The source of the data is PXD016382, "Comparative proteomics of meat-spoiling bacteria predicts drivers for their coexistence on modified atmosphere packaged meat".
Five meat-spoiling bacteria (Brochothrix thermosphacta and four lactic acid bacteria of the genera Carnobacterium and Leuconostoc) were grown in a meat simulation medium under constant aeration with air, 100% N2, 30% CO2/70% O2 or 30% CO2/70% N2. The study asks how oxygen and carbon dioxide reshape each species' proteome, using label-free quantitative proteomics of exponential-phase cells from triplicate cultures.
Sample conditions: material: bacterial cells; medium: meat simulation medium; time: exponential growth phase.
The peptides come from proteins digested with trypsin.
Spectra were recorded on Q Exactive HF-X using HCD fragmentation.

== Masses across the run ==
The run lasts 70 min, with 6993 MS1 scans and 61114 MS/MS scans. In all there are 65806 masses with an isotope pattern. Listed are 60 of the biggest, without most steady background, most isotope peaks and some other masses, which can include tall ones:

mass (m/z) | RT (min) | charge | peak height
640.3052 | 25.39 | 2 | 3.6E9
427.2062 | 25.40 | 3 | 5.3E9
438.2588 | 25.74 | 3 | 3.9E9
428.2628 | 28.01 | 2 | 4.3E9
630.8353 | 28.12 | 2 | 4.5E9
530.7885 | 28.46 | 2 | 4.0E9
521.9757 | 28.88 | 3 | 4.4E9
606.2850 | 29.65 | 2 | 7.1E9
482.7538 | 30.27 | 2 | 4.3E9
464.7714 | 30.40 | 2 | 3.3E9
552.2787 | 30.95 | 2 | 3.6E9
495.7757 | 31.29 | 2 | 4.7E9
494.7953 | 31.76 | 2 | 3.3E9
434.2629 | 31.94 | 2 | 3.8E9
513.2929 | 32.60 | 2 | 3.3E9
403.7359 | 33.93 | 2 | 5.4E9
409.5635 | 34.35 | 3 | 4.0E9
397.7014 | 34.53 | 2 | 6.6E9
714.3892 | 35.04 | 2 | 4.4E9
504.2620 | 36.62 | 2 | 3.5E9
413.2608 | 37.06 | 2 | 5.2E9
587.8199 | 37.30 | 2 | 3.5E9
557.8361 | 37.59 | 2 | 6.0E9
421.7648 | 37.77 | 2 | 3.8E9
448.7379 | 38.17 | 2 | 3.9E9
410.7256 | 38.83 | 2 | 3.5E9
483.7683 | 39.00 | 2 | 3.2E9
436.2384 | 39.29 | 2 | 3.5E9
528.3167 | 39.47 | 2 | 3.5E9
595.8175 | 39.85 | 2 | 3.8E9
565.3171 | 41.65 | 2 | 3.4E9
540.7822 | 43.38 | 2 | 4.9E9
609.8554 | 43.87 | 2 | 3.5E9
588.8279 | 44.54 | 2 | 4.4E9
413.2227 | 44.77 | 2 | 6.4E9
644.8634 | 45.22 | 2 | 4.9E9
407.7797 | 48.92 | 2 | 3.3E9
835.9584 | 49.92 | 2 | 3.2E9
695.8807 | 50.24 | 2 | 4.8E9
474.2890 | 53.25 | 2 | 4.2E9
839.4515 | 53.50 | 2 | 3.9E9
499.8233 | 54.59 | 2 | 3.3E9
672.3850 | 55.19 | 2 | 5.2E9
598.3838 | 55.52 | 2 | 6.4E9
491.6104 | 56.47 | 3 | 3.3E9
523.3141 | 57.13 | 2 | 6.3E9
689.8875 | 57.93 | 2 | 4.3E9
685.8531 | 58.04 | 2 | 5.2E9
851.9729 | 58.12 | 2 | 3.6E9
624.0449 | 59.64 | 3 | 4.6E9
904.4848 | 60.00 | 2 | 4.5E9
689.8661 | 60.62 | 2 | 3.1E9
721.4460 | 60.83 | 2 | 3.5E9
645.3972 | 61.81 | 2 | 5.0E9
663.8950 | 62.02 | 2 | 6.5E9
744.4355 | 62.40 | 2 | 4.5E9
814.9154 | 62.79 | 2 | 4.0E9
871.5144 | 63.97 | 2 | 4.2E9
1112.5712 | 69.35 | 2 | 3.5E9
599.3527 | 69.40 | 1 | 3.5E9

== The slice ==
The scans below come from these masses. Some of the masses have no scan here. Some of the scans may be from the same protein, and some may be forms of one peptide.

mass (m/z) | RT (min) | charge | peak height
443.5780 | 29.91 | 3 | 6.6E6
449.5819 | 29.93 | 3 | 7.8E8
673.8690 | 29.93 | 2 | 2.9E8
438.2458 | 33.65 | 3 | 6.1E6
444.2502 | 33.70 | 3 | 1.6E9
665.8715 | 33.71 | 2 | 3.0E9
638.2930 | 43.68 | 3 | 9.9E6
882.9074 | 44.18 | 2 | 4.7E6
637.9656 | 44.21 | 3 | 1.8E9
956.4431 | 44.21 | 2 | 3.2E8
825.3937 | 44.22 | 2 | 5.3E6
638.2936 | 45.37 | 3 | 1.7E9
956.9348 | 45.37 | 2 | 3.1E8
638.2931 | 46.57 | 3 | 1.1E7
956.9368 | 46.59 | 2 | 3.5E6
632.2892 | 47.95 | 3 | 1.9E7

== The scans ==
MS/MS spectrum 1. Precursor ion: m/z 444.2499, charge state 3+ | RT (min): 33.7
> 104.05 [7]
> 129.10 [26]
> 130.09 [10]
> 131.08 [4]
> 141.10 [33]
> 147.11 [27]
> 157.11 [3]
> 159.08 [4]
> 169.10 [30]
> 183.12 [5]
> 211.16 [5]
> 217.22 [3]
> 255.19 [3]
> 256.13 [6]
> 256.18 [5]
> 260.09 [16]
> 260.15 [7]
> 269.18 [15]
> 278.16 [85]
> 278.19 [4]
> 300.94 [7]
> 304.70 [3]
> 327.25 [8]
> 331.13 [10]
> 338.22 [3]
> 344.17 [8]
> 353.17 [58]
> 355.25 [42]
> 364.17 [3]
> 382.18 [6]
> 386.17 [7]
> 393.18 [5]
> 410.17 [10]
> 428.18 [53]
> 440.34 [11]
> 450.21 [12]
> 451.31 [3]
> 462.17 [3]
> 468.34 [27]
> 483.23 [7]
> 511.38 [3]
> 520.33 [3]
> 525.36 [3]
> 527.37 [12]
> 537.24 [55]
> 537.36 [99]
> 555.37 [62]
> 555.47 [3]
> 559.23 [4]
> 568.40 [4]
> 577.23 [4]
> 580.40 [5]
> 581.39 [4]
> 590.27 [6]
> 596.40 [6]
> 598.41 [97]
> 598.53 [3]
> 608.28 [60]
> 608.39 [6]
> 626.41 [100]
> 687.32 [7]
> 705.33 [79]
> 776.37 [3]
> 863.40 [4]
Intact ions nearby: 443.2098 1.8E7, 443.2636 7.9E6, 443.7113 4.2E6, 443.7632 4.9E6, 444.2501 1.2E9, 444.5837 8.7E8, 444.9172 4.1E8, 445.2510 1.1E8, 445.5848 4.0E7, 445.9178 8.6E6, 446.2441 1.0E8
Ranking:
  RVVISAPASGDMK (prob. 0.99)
Protein: Glyceraldehyde-3-phosphate dehydrogenase (gap, A0A2R7ZY66)
Assignments: imm M at 104.05; y1-18 at 129.10; y1-17 at 130.09; internal SA-28 at 131.08; internal AP-28 at 141.10; y1 at 147.11; internal SA at 159.08; internal AP at 169.10; internal SAP at 256.13; b2 at 256.18; internal SGD at 260.09; y2-18 at 260.15; b5-18^2+ at 269.18; y2 at 278.16; b5^2+ at 278.19; b6-18^2+ at 304.70; a3 at 327.25; internal ASGD at 331.13; b3-17 at 338.22; y7-18^2+ at 344.17; y7^2+ at 353.17; b3 at 355.25; y3 at 393.18; internal PASGD at 428.18; a4 at 440.34; y4 at 450.21; b4-17 at 451.31; b4 at 468.34; a5 at 527.37; y5 at 537.24; b5-18 at 537.36; b5 at 555.37; internal PASGDM at 559.23; y6-18 at 590.27; a6 at 598.41; y6 at 608.28; b6-18 at 608.39; b6 at 626.41; y7-18 at 687.32; y7 at 705.33; y8 at 776.37; y9 at 863.40

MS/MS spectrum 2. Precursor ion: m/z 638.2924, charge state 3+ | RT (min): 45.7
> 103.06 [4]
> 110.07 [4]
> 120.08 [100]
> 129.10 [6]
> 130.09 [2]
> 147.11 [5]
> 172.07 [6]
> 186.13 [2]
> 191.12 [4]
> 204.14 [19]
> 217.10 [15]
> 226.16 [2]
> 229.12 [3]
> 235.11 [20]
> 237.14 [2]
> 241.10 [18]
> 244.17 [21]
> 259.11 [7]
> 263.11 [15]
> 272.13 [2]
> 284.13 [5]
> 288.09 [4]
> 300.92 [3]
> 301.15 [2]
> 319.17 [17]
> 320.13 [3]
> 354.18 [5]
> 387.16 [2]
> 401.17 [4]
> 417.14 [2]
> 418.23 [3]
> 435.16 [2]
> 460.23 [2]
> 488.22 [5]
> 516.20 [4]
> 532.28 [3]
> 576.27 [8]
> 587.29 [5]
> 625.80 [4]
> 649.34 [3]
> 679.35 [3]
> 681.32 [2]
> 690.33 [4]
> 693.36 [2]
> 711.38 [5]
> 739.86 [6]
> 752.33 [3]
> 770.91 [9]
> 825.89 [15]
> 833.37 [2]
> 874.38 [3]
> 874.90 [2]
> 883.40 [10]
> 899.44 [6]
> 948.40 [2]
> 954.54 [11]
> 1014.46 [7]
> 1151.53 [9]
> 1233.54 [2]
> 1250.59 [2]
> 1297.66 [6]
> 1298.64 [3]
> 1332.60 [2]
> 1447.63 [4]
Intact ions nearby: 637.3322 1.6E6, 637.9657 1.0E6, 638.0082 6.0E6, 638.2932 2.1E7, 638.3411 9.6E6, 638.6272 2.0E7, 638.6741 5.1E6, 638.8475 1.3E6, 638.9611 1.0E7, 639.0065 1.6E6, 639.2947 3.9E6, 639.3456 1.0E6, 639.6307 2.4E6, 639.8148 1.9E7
Ranking:
  FDGDVEVHDGYFNVN(deam)GK (prob. 0.99)
Protein: Glyceraldehyde-3-phosphate dehydrogenase (gap, A0A2R7ZY66)
Assignments: imm H at 110.07; imm F at 120.08; y1-18 at 129.10; y1-17 at 130.09; y1 at 147.11; y2-18 at 186.13; y2 at 204.14; internal VE at 229.12; a2 at 235.11; internal VH at 237.14; b2 at 263.11; internal DGD at 288.09; y3-18 at 301.15; y3 at 319.17; b3 at 320.13; internal DGDV at 387.16; internal GDVE at 401.17; b4-18 at 417.14; y4 at 418.23; b4 at 435.16; y5 at 532.28; y10^2+ at 576.27; y11^2+ at 625.80; y6 at 679.35; y12-18^2+ at 681.32; y12^2+ at 690.33; y13^2+ at 739.86; y15^2+ at 825.89; y16^2+ at 883.40; y8 at 899.44; y9 at 1014.46; y10 at 1151.53; y11 at 1250.59

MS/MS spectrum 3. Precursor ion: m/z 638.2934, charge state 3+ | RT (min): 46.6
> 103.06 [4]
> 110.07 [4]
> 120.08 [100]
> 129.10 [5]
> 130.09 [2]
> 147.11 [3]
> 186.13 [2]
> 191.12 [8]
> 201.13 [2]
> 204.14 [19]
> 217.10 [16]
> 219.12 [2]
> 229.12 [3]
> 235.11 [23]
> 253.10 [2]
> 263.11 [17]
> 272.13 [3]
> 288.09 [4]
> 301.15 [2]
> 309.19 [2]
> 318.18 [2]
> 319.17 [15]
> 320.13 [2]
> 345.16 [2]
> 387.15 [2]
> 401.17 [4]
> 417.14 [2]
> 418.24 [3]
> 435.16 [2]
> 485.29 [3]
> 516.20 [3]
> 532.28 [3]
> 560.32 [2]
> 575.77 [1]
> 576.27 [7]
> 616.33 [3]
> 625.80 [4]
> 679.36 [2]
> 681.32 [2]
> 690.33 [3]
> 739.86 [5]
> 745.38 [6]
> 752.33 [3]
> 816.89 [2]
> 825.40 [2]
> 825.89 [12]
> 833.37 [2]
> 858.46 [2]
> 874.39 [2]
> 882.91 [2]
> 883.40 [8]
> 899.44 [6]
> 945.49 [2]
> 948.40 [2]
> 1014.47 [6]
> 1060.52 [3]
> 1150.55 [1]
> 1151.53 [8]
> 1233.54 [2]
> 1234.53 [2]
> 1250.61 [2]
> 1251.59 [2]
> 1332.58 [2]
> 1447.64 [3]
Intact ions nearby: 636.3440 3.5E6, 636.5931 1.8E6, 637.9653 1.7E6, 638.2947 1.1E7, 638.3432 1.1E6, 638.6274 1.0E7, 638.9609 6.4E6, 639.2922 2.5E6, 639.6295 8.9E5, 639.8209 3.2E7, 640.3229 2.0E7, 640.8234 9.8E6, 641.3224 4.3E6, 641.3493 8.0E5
Same precursor as scan 2. Recurring here: scan 2's y9, y10, y10^2+, y11^2+, y12^2+, y13^2+, y15^2+ and y16^2+.
Ranking:
  FDGDVEVHDGYFNVN(deam)GK (prob. 0.98)
Protein: Glyceraldehyde-3-phosphate dehydrogenase (gap, A0A2R7ZY66)
Assignments: imm H at 110.07; imm F at 120.08; y1-18 at 129.10; y1-17 at 130.09; y1 at 147.11; y2-18 at 186.13; internal VE-28 at 201.13; y2 at 204.14; internal VE at 229.12; a2 at 235.11; internal HD at 253.10; b2 at 263.11; internal GDV at 272.13; internal DGD at 288.09; y3-18 at 301.15; y3 at 319.17; b3 at 320.13; internal DGDV at 387.15; internal GDVE at 401.17; b4-18 at 417.14; y4 at 418.24; b4 at 435.16; y5 at 532.28; y10^2+ at 576.27; y11^2+ at 625.80; y12-18^2+ at 681.32; y12^2+ at 690.33; y13^2+ at 739.86; y15-18^2+ at 816.89; y15^2+ at 825.89; y16-18^2+ at 874.39; y16^2+ at 883.40; y8 at 899.44; y9 at 1014.47; y10 at 1151.53; b11 at 1234.53

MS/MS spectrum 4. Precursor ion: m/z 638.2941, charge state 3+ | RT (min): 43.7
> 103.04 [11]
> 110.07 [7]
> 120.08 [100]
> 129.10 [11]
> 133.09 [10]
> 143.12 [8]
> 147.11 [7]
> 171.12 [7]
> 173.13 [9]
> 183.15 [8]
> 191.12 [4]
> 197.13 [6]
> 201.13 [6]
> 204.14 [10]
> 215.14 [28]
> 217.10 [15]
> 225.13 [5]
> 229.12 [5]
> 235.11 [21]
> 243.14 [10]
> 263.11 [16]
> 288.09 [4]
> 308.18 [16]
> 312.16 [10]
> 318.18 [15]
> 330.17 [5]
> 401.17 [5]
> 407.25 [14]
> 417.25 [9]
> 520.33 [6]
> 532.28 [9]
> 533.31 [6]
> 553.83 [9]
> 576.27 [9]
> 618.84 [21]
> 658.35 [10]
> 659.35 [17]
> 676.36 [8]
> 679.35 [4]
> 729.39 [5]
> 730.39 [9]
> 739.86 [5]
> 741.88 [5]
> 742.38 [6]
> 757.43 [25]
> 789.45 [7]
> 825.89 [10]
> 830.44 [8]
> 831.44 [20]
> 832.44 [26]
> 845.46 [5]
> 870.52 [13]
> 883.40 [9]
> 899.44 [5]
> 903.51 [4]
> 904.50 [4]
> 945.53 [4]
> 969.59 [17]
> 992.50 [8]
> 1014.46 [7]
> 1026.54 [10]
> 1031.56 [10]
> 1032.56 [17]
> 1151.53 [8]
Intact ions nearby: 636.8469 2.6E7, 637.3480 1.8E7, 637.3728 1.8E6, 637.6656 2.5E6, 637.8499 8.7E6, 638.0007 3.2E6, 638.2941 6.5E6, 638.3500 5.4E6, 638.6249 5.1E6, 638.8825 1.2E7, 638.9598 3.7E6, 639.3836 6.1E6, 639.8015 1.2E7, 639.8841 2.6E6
Same precursor as scan 3, but 3 min earlier. A modification may sit on another residue here, which would move the fragments between the two sites. Shared peaks include scan 3's y5, y8, y9, y10, y10^2+, y13^2+, y15^2+ and y16^2+.
Ranking:
  FDGDVEVHDGYFN(deam)VNGK (prob. 0.98)
Protein: Glyceraldehyde-3-phosphate dehydrogenase (gap, A0A2R7ZY66)
Assignments: imm H at 110.07; imm F at 120.08; y1-18 at 129.10; y1 at 147.11; y2 at 204.14; a2 at 235.11; b2 at 263.11; internal DGD at 288.09; y3 at 318.18; internal GDVE at 401.17; y4 at 417.25; y5 at 532.28; y10^2+ at 576.27; y6 at 679.35; y13^2+ at 739.86; y15^2+ at 825.89; y16^2+ at 883.40; y8 at 899.44; y9 at 1014.46; y10 at 1151.53

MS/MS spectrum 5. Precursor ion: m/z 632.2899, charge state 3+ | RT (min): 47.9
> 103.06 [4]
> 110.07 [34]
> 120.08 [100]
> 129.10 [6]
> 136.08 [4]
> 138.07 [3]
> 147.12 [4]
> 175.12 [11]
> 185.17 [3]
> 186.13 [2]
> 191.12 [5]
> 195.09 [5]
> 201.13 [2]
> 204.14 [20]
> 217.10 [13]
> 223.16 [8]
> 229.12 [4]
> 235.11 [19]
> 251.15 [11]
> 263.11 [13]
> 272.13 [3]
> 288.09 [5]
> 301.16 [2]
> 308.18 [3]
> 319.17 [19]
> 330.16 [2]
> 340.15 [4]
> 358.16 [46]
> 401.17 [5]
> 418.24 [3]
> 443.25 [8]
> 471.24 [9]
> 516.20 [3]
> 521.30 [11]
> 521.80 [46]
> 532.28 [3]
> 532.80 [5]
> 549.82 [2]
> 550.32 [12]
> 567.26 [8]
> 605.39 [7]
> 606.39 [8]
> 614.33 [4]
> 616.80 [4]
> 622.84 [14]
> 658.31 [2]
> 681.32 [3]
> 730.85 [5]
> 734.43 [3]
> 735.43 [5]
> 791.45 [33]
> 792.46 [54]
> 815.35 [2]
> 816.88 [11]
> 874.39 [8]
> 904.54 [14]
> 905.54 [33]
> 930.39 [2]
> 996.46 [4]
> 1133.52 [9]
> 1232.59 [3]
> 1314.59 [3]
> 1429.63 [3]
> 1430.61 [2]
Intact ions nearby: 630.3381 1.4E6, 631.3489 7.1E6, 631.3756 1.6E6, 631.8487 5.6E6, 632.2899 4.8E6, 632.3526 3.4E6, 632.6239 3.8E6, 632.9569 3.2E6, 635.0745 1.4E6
Ranking:
  FDGDVEVHDGYFNVN(-nh3)GK (prob. 0.45)
  FDGDVEVHDGYFN(-nh3)VNGK (prob. 0.25)
Protein: Glyceraldehyde-3-phosphate dehydrogenase (gap, A0A2R7ZY66), if the peptide is right
Assignments, taking the likeliest candidate: imm H at 110.07; imm F at 120.08; y1-18 at 129.10; imm Y at 136.08; y1 at 147.12; y2-18 at 186.13; y2 at 204.14; a2 at 235.11; b2 at 263.11; internal GDV at 272.13; internal DGD at 288.09; y3 at 301.16; internal GDVE at 401.17; y10^2+ at 567.26; y11^2+ at 616.80; y12^2+ at 681.32; y13^2+ at 730.85; y15^2+ at 816.88; y16^2+ at 874.39; y9 at 996.46; y10 at 1133.52; y11 at 1232.59

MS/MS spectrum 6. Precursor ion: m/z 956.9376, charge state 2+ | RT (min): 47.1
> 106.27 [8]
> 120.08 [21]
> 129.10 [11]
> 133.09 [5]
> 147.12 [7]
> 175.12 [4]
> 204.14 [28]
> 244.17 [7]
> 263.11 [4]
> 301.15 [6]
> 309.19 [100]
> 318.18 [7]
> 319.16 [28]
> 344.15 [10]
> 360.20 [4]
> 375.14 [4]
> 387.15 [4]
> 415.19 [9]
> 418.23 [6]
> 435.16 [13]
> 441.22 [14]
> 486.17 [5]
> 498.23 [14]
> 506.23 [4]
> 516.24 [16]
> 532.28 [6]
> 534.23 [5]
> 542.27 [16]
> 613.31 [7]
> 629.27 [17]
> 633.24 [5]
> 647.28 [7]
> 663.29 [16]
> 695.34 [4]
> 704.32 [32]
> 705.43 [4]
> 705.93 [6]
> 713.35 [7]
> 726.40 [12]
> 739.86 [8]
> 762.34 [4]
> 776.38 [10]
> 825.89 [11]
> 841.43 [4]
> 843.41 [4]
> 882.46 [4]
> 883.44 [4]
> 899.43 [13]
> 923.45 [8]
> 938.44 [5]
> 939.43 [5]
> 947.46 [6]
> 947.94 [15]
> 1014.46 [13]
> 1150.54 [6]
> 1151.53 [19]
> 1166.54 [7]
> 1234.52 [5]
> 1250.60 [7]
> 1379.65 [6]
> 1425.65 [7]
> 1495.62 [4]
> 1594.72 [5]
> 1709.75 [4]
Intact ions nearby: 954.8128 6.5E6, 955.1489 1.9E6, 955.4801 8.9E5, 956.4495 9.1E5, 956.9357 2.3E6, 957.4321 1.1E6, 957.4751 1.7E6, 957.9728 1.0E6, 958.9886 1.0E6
The same neutral mass as scan 4, at another charge, but 3 min later. A modification may sit on another residue here, which would move the fragments between the two sites. Shared peaks include that scan's b2, y1, y2, y5, y10, y13^2+ and y15^2+.
Ranking:
  FDGDVEVHDGYFNVN(deam)GK (prob. 0.98)
Protein: Glyceraldehyde-3-phosphate dehydrogenase (gap, A0A2R7ZY66)
Assignments: imm F at 120.08; y1-18 at 129.10; y1 at 147.12; y2 at 204.14; b2 at 263.11; y3-18 at 301.15; y3 at 319.16; internal DVE at 344.15; y4 at 418.23; b4 at 435.16; y5 at 532.28; b5 at 534.23; y13^2+ at 739.86; b7 at 762.34; y15^2+ at 825.89; y10 at 1151.53; b11 at 1234.52; y11 at 1250.60; y12 at 1379.65; b14 at 1594.72

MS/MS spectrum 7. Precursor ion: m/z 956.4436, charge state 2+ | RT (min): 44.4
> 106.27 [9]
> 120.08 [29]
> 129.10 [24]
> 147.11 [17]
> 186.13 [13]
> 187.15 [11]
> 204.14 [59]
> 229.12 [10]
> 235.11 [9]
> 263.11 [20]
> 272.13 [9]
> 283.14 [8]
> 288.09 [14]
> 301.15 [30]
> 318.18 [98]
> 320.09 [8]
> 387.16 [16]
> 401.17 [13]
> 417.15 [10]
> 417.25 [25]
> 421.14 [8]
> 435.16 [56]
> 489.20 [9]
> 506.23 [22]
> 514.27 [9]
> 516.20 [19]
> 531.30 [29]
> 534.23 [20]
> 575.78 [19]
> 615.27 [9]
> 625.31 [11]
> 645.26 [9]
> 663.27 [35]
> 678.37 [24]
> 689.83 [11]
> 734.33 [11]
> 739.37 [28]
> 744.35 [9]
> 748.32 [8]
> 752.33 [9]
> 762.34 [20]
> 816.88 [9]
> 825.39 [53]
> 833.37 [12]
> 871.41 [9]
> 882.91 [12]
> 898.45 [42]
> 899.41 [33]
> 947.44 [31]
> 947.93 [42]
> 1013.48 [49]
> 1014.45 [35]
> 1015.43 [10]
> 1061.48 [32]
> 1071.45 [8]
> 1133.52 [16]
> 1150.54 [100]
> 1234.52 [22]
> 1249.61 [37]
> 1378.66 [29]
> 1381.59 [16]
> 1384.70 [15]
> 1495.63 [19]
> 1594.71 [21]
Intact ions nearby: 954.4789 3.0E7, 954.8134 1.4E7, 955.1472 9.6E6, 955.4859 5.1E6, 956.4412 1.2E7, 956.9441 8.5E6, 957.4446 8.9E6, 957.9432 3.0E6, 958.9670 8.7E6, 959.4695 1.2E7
Against scan 2, this peptide measures about 0.98 Da lighter. The peaks in common include scan 2's b2, b4, y1 and y2. Moved by the same mass: that scan's y3 to 318.18, y4 to 417.25, y5 to 531.30, y6 to 678.37, y8 to 898.45.
Ranking:
  FDGDVEVHDGYFNVNGK (prob. 0.99)
Protein: Glyceraldehyde-3-phosphate dehydrogenase (gap, A0A2R7ZY66)
Assignments: imm F at 120.08; y1-18 at 129.10; y1 at 147.11; y2-18 at 186.13; y2 at 204.14; internal VE at 229.12; a2 at 235.11; b2 at 263.11; internal GDV at 272.13; internal DGD at 288.09; y3-17 at 301.15; y3 at 318.18; internal DGDV at 387.16; internal GDVE at 401.17; b4-18 at 417.15; y4 at 417.25; b4 at 435.16; a5 at 506.23; y5-17 at 514.27; y5 at 531.30; b5 at 534.23; y10^2+ at 575.78; y11^2+ at 625.31; b6-18 at 645.26; b6 at 663.27; y6 at 678.37; y12^2+ at 689.83; y13^2+ at 739.37; b13^2+ at 748.32; b7 at 762.34; y15-17^2+ at 816.88; y15^2+ at 825.39; y16^2+ at 882.91; y8 at 898.45; parent-18^2+ at 947.44; parent-17^2+ at 947.93; y9 at 1013.48; b10 at 1071.45; y10-17 at 1133.52; y10 at 1150.54; b11 at 1234.52; y11 at 1249.61; y12 at 1378.66; b12 at 1381.59; b13 at 1495.63; b14 at 1594.71

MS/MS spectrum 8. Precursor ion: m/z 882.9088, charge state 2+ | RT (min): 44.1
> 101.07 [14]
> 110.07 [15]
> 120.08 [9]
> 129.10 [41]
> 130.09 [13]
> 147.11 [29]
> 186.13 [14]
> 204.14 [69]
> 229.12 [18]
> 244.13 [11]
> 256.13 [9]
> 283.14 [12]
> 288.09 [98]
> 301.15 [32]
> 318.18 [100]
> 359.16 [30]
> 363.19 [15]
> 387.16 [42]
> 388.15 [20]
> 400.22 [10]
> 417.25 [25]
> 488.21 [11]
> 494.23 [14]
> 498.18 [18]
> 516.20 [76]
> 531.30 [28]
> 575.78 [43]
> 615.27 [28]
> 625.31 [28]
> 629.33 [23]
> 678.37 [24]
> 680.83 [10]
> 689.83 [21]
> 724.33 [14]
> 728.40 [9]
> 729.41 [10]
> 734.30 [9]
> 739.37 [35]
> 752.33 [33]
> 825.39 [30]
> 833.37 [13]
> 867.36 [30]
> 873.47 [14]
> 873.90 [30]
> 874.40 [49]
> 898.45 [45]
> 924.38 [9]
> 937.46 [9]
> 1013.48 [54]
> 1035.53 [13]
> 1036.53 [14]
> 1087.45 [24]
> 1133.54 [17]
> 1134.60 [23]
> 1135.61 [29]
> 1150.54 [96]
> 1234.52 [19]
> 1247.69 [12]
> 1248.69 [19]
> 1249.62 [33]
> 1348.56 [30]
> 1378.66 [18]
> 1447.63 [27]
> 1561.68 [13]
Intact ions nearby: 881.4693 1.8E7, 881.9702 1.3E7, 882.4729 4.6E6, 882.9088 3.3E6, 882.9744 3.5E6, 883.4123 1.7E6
Against scan 7, the neutral mass is about 147.07 Da lighter. The two peak together, so the shorter may have broken off the longer in the ion source. Recurring here: scan 7's y10, y10^2+, y11, y11^2+, y12, y12^2+, y13^2+ and y15^2+. Shifted by that mass: scan 7's b4 to 288.09 (b3 here), b5 to 387.16 (b4 here), b6 to 516.20 (b5 here), b7 to 615.27 (b6 here), b10 to 924.38 (b9 here).
Ranking:
  DGDVEVHDGYFNVNGK (prob. 0.99)
Protein: Glyceraldehyde-3-phosphate dehydrogenase (gap, A0A2R7ZY66)
Assignments: imm H at 110.07; imm F at 120.08; y1-18 at 129.10; y1-17 at 130.09; y1 at 147.11; y2-18 at 186.13; y2 at 204.14; internal VE at 229.12; b3 at 288.09; y3-17 at 301.15; y3 at 318.18; a4 at 359.16; b4 at 387.16; y4-17 at 400.22; y4 at 417.25; a5 at 488.21; b5 at 516.20; y5 at 531.30; y10^2+ at 575.78; b6 at 615.27; y11^2+ at 625.31; y6 at 678.37; y12-18^2+ at 680.83; y12^2+ at 689.83; a7 at 724.33; y13^2+ at 739.37; b7 at 752.33; y15^2+ at 825.39; b8 at 867.36; parent-18^2+ at 873.90; parent-17^2+ at 874.40; y8 at 898.45; b9 at 924.38; y9 at 1013.48; b10 at 1087.45; y10 at 1150.54; b11 at 1234.52; y11 at 1249.62; b12 at 1348.56; y12 at 1378.66; b13 at 1447.63; b14 at 1561.68

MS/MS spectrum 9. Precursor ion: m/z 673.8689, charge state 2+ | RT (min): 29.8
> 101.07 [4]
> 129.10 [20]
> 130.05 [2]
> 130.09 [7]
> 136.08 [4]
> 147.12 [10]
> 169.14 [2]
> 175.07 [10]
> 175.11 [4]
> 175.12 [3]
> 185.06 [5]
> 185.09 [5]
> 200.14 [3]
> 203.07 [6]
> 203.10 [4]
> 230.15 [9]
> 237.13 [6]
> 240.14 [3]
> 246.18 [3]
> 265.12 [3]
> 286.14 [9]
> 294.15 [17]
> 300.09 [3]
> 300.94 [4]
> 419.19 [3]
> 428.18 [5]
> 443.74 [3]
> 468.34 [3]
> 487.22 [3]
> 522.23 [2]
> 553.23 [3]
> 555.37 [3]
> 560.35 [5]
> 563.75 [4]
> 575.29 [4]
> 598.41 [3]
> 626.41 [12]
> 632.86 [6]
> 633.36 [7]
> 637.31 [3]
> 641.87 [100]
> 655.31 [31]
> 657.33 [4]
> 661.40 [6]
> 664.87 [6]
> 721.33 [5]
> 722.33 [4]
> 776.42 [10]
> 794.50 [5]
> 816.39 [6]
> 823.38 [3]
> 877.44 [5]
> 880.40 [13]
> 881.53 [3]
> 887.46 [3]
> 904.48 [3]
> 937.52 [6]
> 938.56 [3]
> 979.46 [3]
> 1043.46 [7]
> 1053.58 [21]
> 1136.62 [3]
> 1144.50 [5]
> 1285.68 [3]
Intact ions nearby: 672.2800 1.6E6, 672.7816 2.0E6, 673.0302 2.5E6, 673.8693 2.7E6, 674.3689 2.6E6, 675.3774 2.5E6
Relative to scan 1, this peptide measures about 16.00 Da heavier. The peaks in common include that scan's b4, b5, b6 and y1. Moved by the same mass: scan 1's y2 to 294.15, y5 to 553.23, y7 to 721.33.
Ranking:
  RVVISAPASGDM(ox)K (prob. 0.99)
Protein: Glyceraldehyde-3-phosphate dehydrogenase (gap, A0A2R7ZY66)
Assignments: y1-18 at 129.10; y1-17 at 130.09; y1 at 147.12; y2-64 at 230.15; y2 at 294.15; b4 at 468.34; y5 at 553.23; b5 at 555.37; a6 at 598.41; b6 at 626.41; parent-64^2+ at 641.87; y7-64 at 657.33; parent-18^2+ at 664.87; y7 at 721.33; b8 at 794.50; b9 at 881.53; b10 at 938.56; b11 at 1053.58; b12-64 at 1136.62
Likely interfering peptide: TTTYGTM(ox)GVEDR (2+), giving y1 at 175.12; b2 at 203.10; y3 at 419.19; y6 at 722.33; y7 at 823.38; y8 at 880.40; y9 at 1043.46

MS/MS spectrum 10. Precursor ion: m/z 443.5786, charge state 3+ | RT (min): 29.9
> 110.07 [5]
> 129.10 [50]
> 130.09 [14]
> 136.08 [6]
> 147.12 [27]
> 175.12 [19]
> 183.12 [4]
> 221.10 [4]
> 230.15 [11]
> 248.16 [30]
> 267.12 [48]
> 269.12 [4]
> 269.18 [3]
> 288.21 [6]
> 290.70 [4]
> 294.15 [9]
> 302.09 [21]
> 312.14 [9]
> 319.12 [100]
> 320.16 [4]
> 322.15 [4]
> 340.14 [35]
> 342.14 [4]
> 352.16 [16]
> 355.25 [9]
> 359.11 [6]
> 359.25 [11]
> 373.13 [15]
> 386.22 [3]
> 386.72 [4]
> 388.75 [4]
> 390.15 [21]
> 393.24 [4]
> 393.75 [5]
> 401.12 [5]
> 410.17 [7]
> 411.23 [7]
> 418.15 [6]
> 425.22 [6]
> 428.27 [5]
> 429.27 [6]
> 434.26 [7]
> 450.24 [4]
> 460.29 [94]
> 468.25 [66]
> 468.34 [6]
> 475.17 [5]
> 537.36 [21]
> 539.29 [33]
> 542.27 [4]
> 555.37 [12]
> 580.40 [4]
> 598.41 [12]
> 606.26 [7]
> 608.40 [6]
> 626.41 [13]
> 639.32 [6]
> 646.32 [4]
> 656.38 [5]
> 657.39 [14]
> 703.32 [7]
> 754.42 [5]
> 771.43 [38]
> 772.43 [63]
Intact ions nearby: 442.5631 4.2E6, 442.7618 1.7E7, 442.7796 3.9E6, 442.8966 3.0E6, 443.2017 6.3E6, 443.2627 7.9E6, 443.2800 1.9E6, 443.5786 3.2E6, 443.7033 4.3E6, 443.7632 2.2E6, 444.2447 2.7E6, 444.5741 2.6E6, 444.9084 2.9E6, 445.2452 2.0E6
Ranking: unidentified

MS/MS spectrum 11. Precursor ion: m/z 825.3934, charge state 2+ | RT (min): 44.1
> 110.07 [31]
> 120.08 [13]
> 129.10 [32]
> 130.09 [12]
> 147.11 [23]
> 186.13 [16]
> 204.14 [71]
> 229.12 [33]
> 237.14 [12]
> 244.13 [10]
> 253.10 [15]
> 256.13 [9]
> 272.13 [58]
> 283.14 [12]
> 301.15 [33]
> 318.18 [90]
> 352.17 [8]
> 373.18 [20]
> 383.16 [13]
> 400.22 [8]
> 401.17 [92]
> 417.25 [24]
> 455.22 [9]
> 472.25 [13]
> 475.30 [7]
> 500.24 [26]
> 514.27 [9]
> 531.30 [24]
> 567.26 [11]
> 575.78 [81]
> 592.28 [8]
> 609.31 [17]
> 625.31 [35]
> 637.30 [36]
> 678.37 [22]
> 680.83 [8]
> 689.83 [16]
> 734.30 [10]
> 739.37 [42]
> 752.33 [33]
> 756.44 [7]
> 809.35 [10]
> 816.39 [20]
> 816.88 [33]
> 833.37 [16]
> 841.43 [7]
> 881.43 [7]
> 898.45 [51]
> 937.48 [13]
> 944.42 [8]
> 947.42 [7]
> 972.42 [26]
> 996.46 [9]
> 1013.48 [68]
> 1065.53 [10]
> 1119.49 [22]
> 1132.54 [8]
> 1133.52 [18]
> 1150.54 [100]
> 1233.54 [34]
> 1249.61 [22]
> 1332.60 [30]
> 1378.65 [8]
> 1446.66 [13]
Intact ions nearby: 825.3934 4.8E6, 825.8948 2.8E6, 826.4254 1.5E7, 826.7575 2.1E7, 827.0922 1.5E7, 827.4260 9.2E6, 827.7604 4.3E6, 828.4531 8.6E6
Against scan 8, the neutral mass is about 115.03 Da lighter. Shared peaks include that scan's y9, y10, y10^2+, y11, y11^2+, y12, y12^2+ and y13^2+. Moved by the same mass: that scan's b4 to 272.13 (b3 here), b5 to 401.17 (b4 here), b6 to 500.24 (b5 here), b7 to 637.30 (b6 here), b8 to 752.33 (b7 here).
Ranking:
  GDVEVHDGYFNVNGK (prob. 0.99)
Protein: Glyceraldehyde-3-phosphate dehydrogenase (gap, A0A2R7ZY66)
Assignments: imm H at 110.07; imm F at 120.08; y1-18 at 129.10; y1-17 at 130.09; y1 at 147.11; y2-18 at 186.13; y2 at 204.14; internal VE at 229.12; internal VH at 237.14; a3 at 244.13; internal HD at 253.10; b3 at 272.13; y3-17 at 301.15; y3 at 318.18; internal VHD at 352.17; a4 at 373.18; b4-18 at 383.16; y4-17 at 400.22; b4 at 401.17; y4 at 417.25; a5 at 472.25; b5 at 500.24; y5-17 at 514.27; y5 at 531.30; y10-17^2+ at 567.26; y10^2+ at 575.78; a6 at 609.31; y11^2+ at 625.31; b6 at 637.30; y6 at 678.37; y12-18^2+ at 680.83; y12^2+ at 689.83; y13^2+ at 739.37; b7 at 752.33; b8 at 809.35; parent-18^2+ at 816.39; parent-17^2+ at 816.88; y7 at 841.43; y8-17 at 881.43; y8 at 898.45; a9 at 944.42; b9 at 972.42; y9-17 at 996.46; y9 at 1013.48; b10 at 1119.49; y10-18 at 1132.54; y10-17 at 1133.52; y10 at 1150.54; b11 at 1233.54; y11 at 1249.61; b12 at 1332.60; y12 at 1378.65; b13 at 1446.66

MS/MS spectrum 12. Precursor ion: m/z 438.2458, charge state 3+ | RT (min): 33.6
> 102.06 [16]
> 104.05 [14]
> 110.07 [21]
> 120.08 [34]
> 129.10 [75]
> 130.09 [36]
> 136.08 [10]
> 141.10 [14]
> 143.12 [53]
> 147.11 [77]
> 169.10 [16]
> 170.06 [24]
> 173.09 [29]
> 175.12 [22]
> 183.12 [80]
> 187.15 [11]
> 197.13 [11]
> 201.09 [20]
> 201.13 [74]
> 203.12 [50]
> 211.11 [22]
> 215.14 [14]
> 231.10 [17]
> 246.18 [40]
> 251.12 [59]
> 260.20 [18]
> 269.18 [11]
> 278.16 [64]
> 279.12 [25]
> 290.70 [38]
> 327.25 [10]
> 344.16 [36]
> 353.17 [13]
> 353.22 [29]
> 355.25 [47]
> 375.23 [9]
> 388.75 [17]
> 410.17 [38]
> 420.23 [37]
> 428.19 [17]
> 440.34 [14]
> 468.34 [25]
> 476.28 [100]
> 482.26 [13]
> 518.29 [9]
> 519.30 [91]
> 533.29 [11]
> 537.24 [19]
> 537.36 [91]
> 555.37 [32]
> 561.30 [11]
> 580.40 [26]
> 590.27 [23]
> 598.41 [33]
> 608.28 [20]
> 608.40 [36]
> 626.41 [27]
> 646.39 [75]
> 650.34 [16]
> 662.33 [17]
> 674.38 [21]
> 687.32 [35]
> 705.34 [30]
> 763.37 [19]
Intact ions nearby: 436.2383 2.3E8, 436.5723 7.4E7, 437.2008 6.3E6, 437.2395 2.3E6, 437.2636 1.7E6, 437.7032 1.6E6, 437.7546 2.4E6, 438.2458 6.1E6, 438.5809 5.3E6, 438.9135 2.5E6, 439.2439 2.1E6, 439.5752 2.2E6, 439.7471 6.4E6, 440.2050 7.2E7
Relative to scan 1, this peptide measures about 18.01 Da lighter. The peaks in common include that scan's b3, b4, y1, y2, y5, y6, y7 and y7^2+. Moved by the same mass, divided by the ion's charge: scan 1's b5 to 537.36, b5^2+ to 269.18, b6 to 608.40.
Ranking:
  RVVIS(-h2o)APASGDMK (prob. 0.70)
Protein: Glyceraldehyde-3-phosphate dehydrogenase (gap, A0A2R7ZY66), if the peptide is right
Assignments: imm M at 104.05; b2-17^2+ at 120.08; y1-18 at 129.10; y1-17 at 130.09; y1 at 147.11; b5^2+ at 269.18; y2 at 278.16; a3 at 327.25; y7-18^2+ at 344.16; y7^2+ at 353.17; internal VIS(-h2o)A at 353.22; b3 at 355.25; b8^2+ at 388.75; internal PASGD at 428.19; a4 at 440.34; b4 at 468.34; b11^2+ at 518.29; y5 at 537.24; b5 at 537.36; a6 at 580.40; y6-18 at 590.27; y6 at 608.28; b6 at 608.40; y7-18 at 687.32; y7 at 705.34

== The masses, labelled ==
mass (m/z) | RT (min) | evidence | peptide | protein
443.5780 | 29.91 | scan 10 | unlabelled | -
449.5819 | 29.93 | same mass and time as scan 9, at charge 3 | RVVISAPASGDM(ox)K | gap
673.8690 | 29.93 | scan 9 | RVVISAPASGDM(ox)K | gap
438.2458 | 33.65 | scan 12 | RVVIS(-h2o)APASGDMK (uncertain) | gap, if the peptide is right
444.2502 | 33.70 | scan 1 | RVVISAPASGDMK | gap
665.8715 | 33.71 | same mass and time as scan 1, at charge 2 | RVVISAPASGDMK | gap
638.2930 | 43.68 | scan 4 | FDGDVEVHDGYFN(deam)VNGK | gap
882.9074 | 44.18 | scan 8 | DGDVEVHDGYFNVNGK | gap
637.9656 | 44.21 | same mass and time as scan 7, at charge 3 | FDGDVEVHDGYFNVNGK | gap
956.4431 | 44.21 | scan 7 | FDGDVEVHDGYFNVNGK | gap
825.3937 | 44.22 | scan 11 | GDVEVHDGYFNVNGK | gap
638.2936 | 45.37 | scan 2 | FDGDVEVHDGYFNVN(deam)GK | gap
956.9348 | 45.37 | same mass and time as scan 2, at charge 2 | FDGDVEVHDGYFNVN(deam)GK | gap
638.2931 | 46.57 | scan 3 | FDGDVEVHDGYFNVN(deam)GK | gap
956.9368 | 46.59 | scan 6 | FDGDVEVHDGYFNVN(deam)GK | gap
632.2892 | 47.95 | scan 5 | FDGDVEVHDGYFNVN(-nh3)GK (only a guess) | gap, if the peptide is right

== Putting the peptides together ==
- Scans 1, 2, 3, 4, 6, 7, 8, 9 and 11: 4 peptides of Glyceraldehyde-3-phosphate dehydrogenase (gap, A0A2R7ZY66). These scans cover residues 54-70 and 116-128 of its 334 residues. Scans 5 and 12 may belong here too.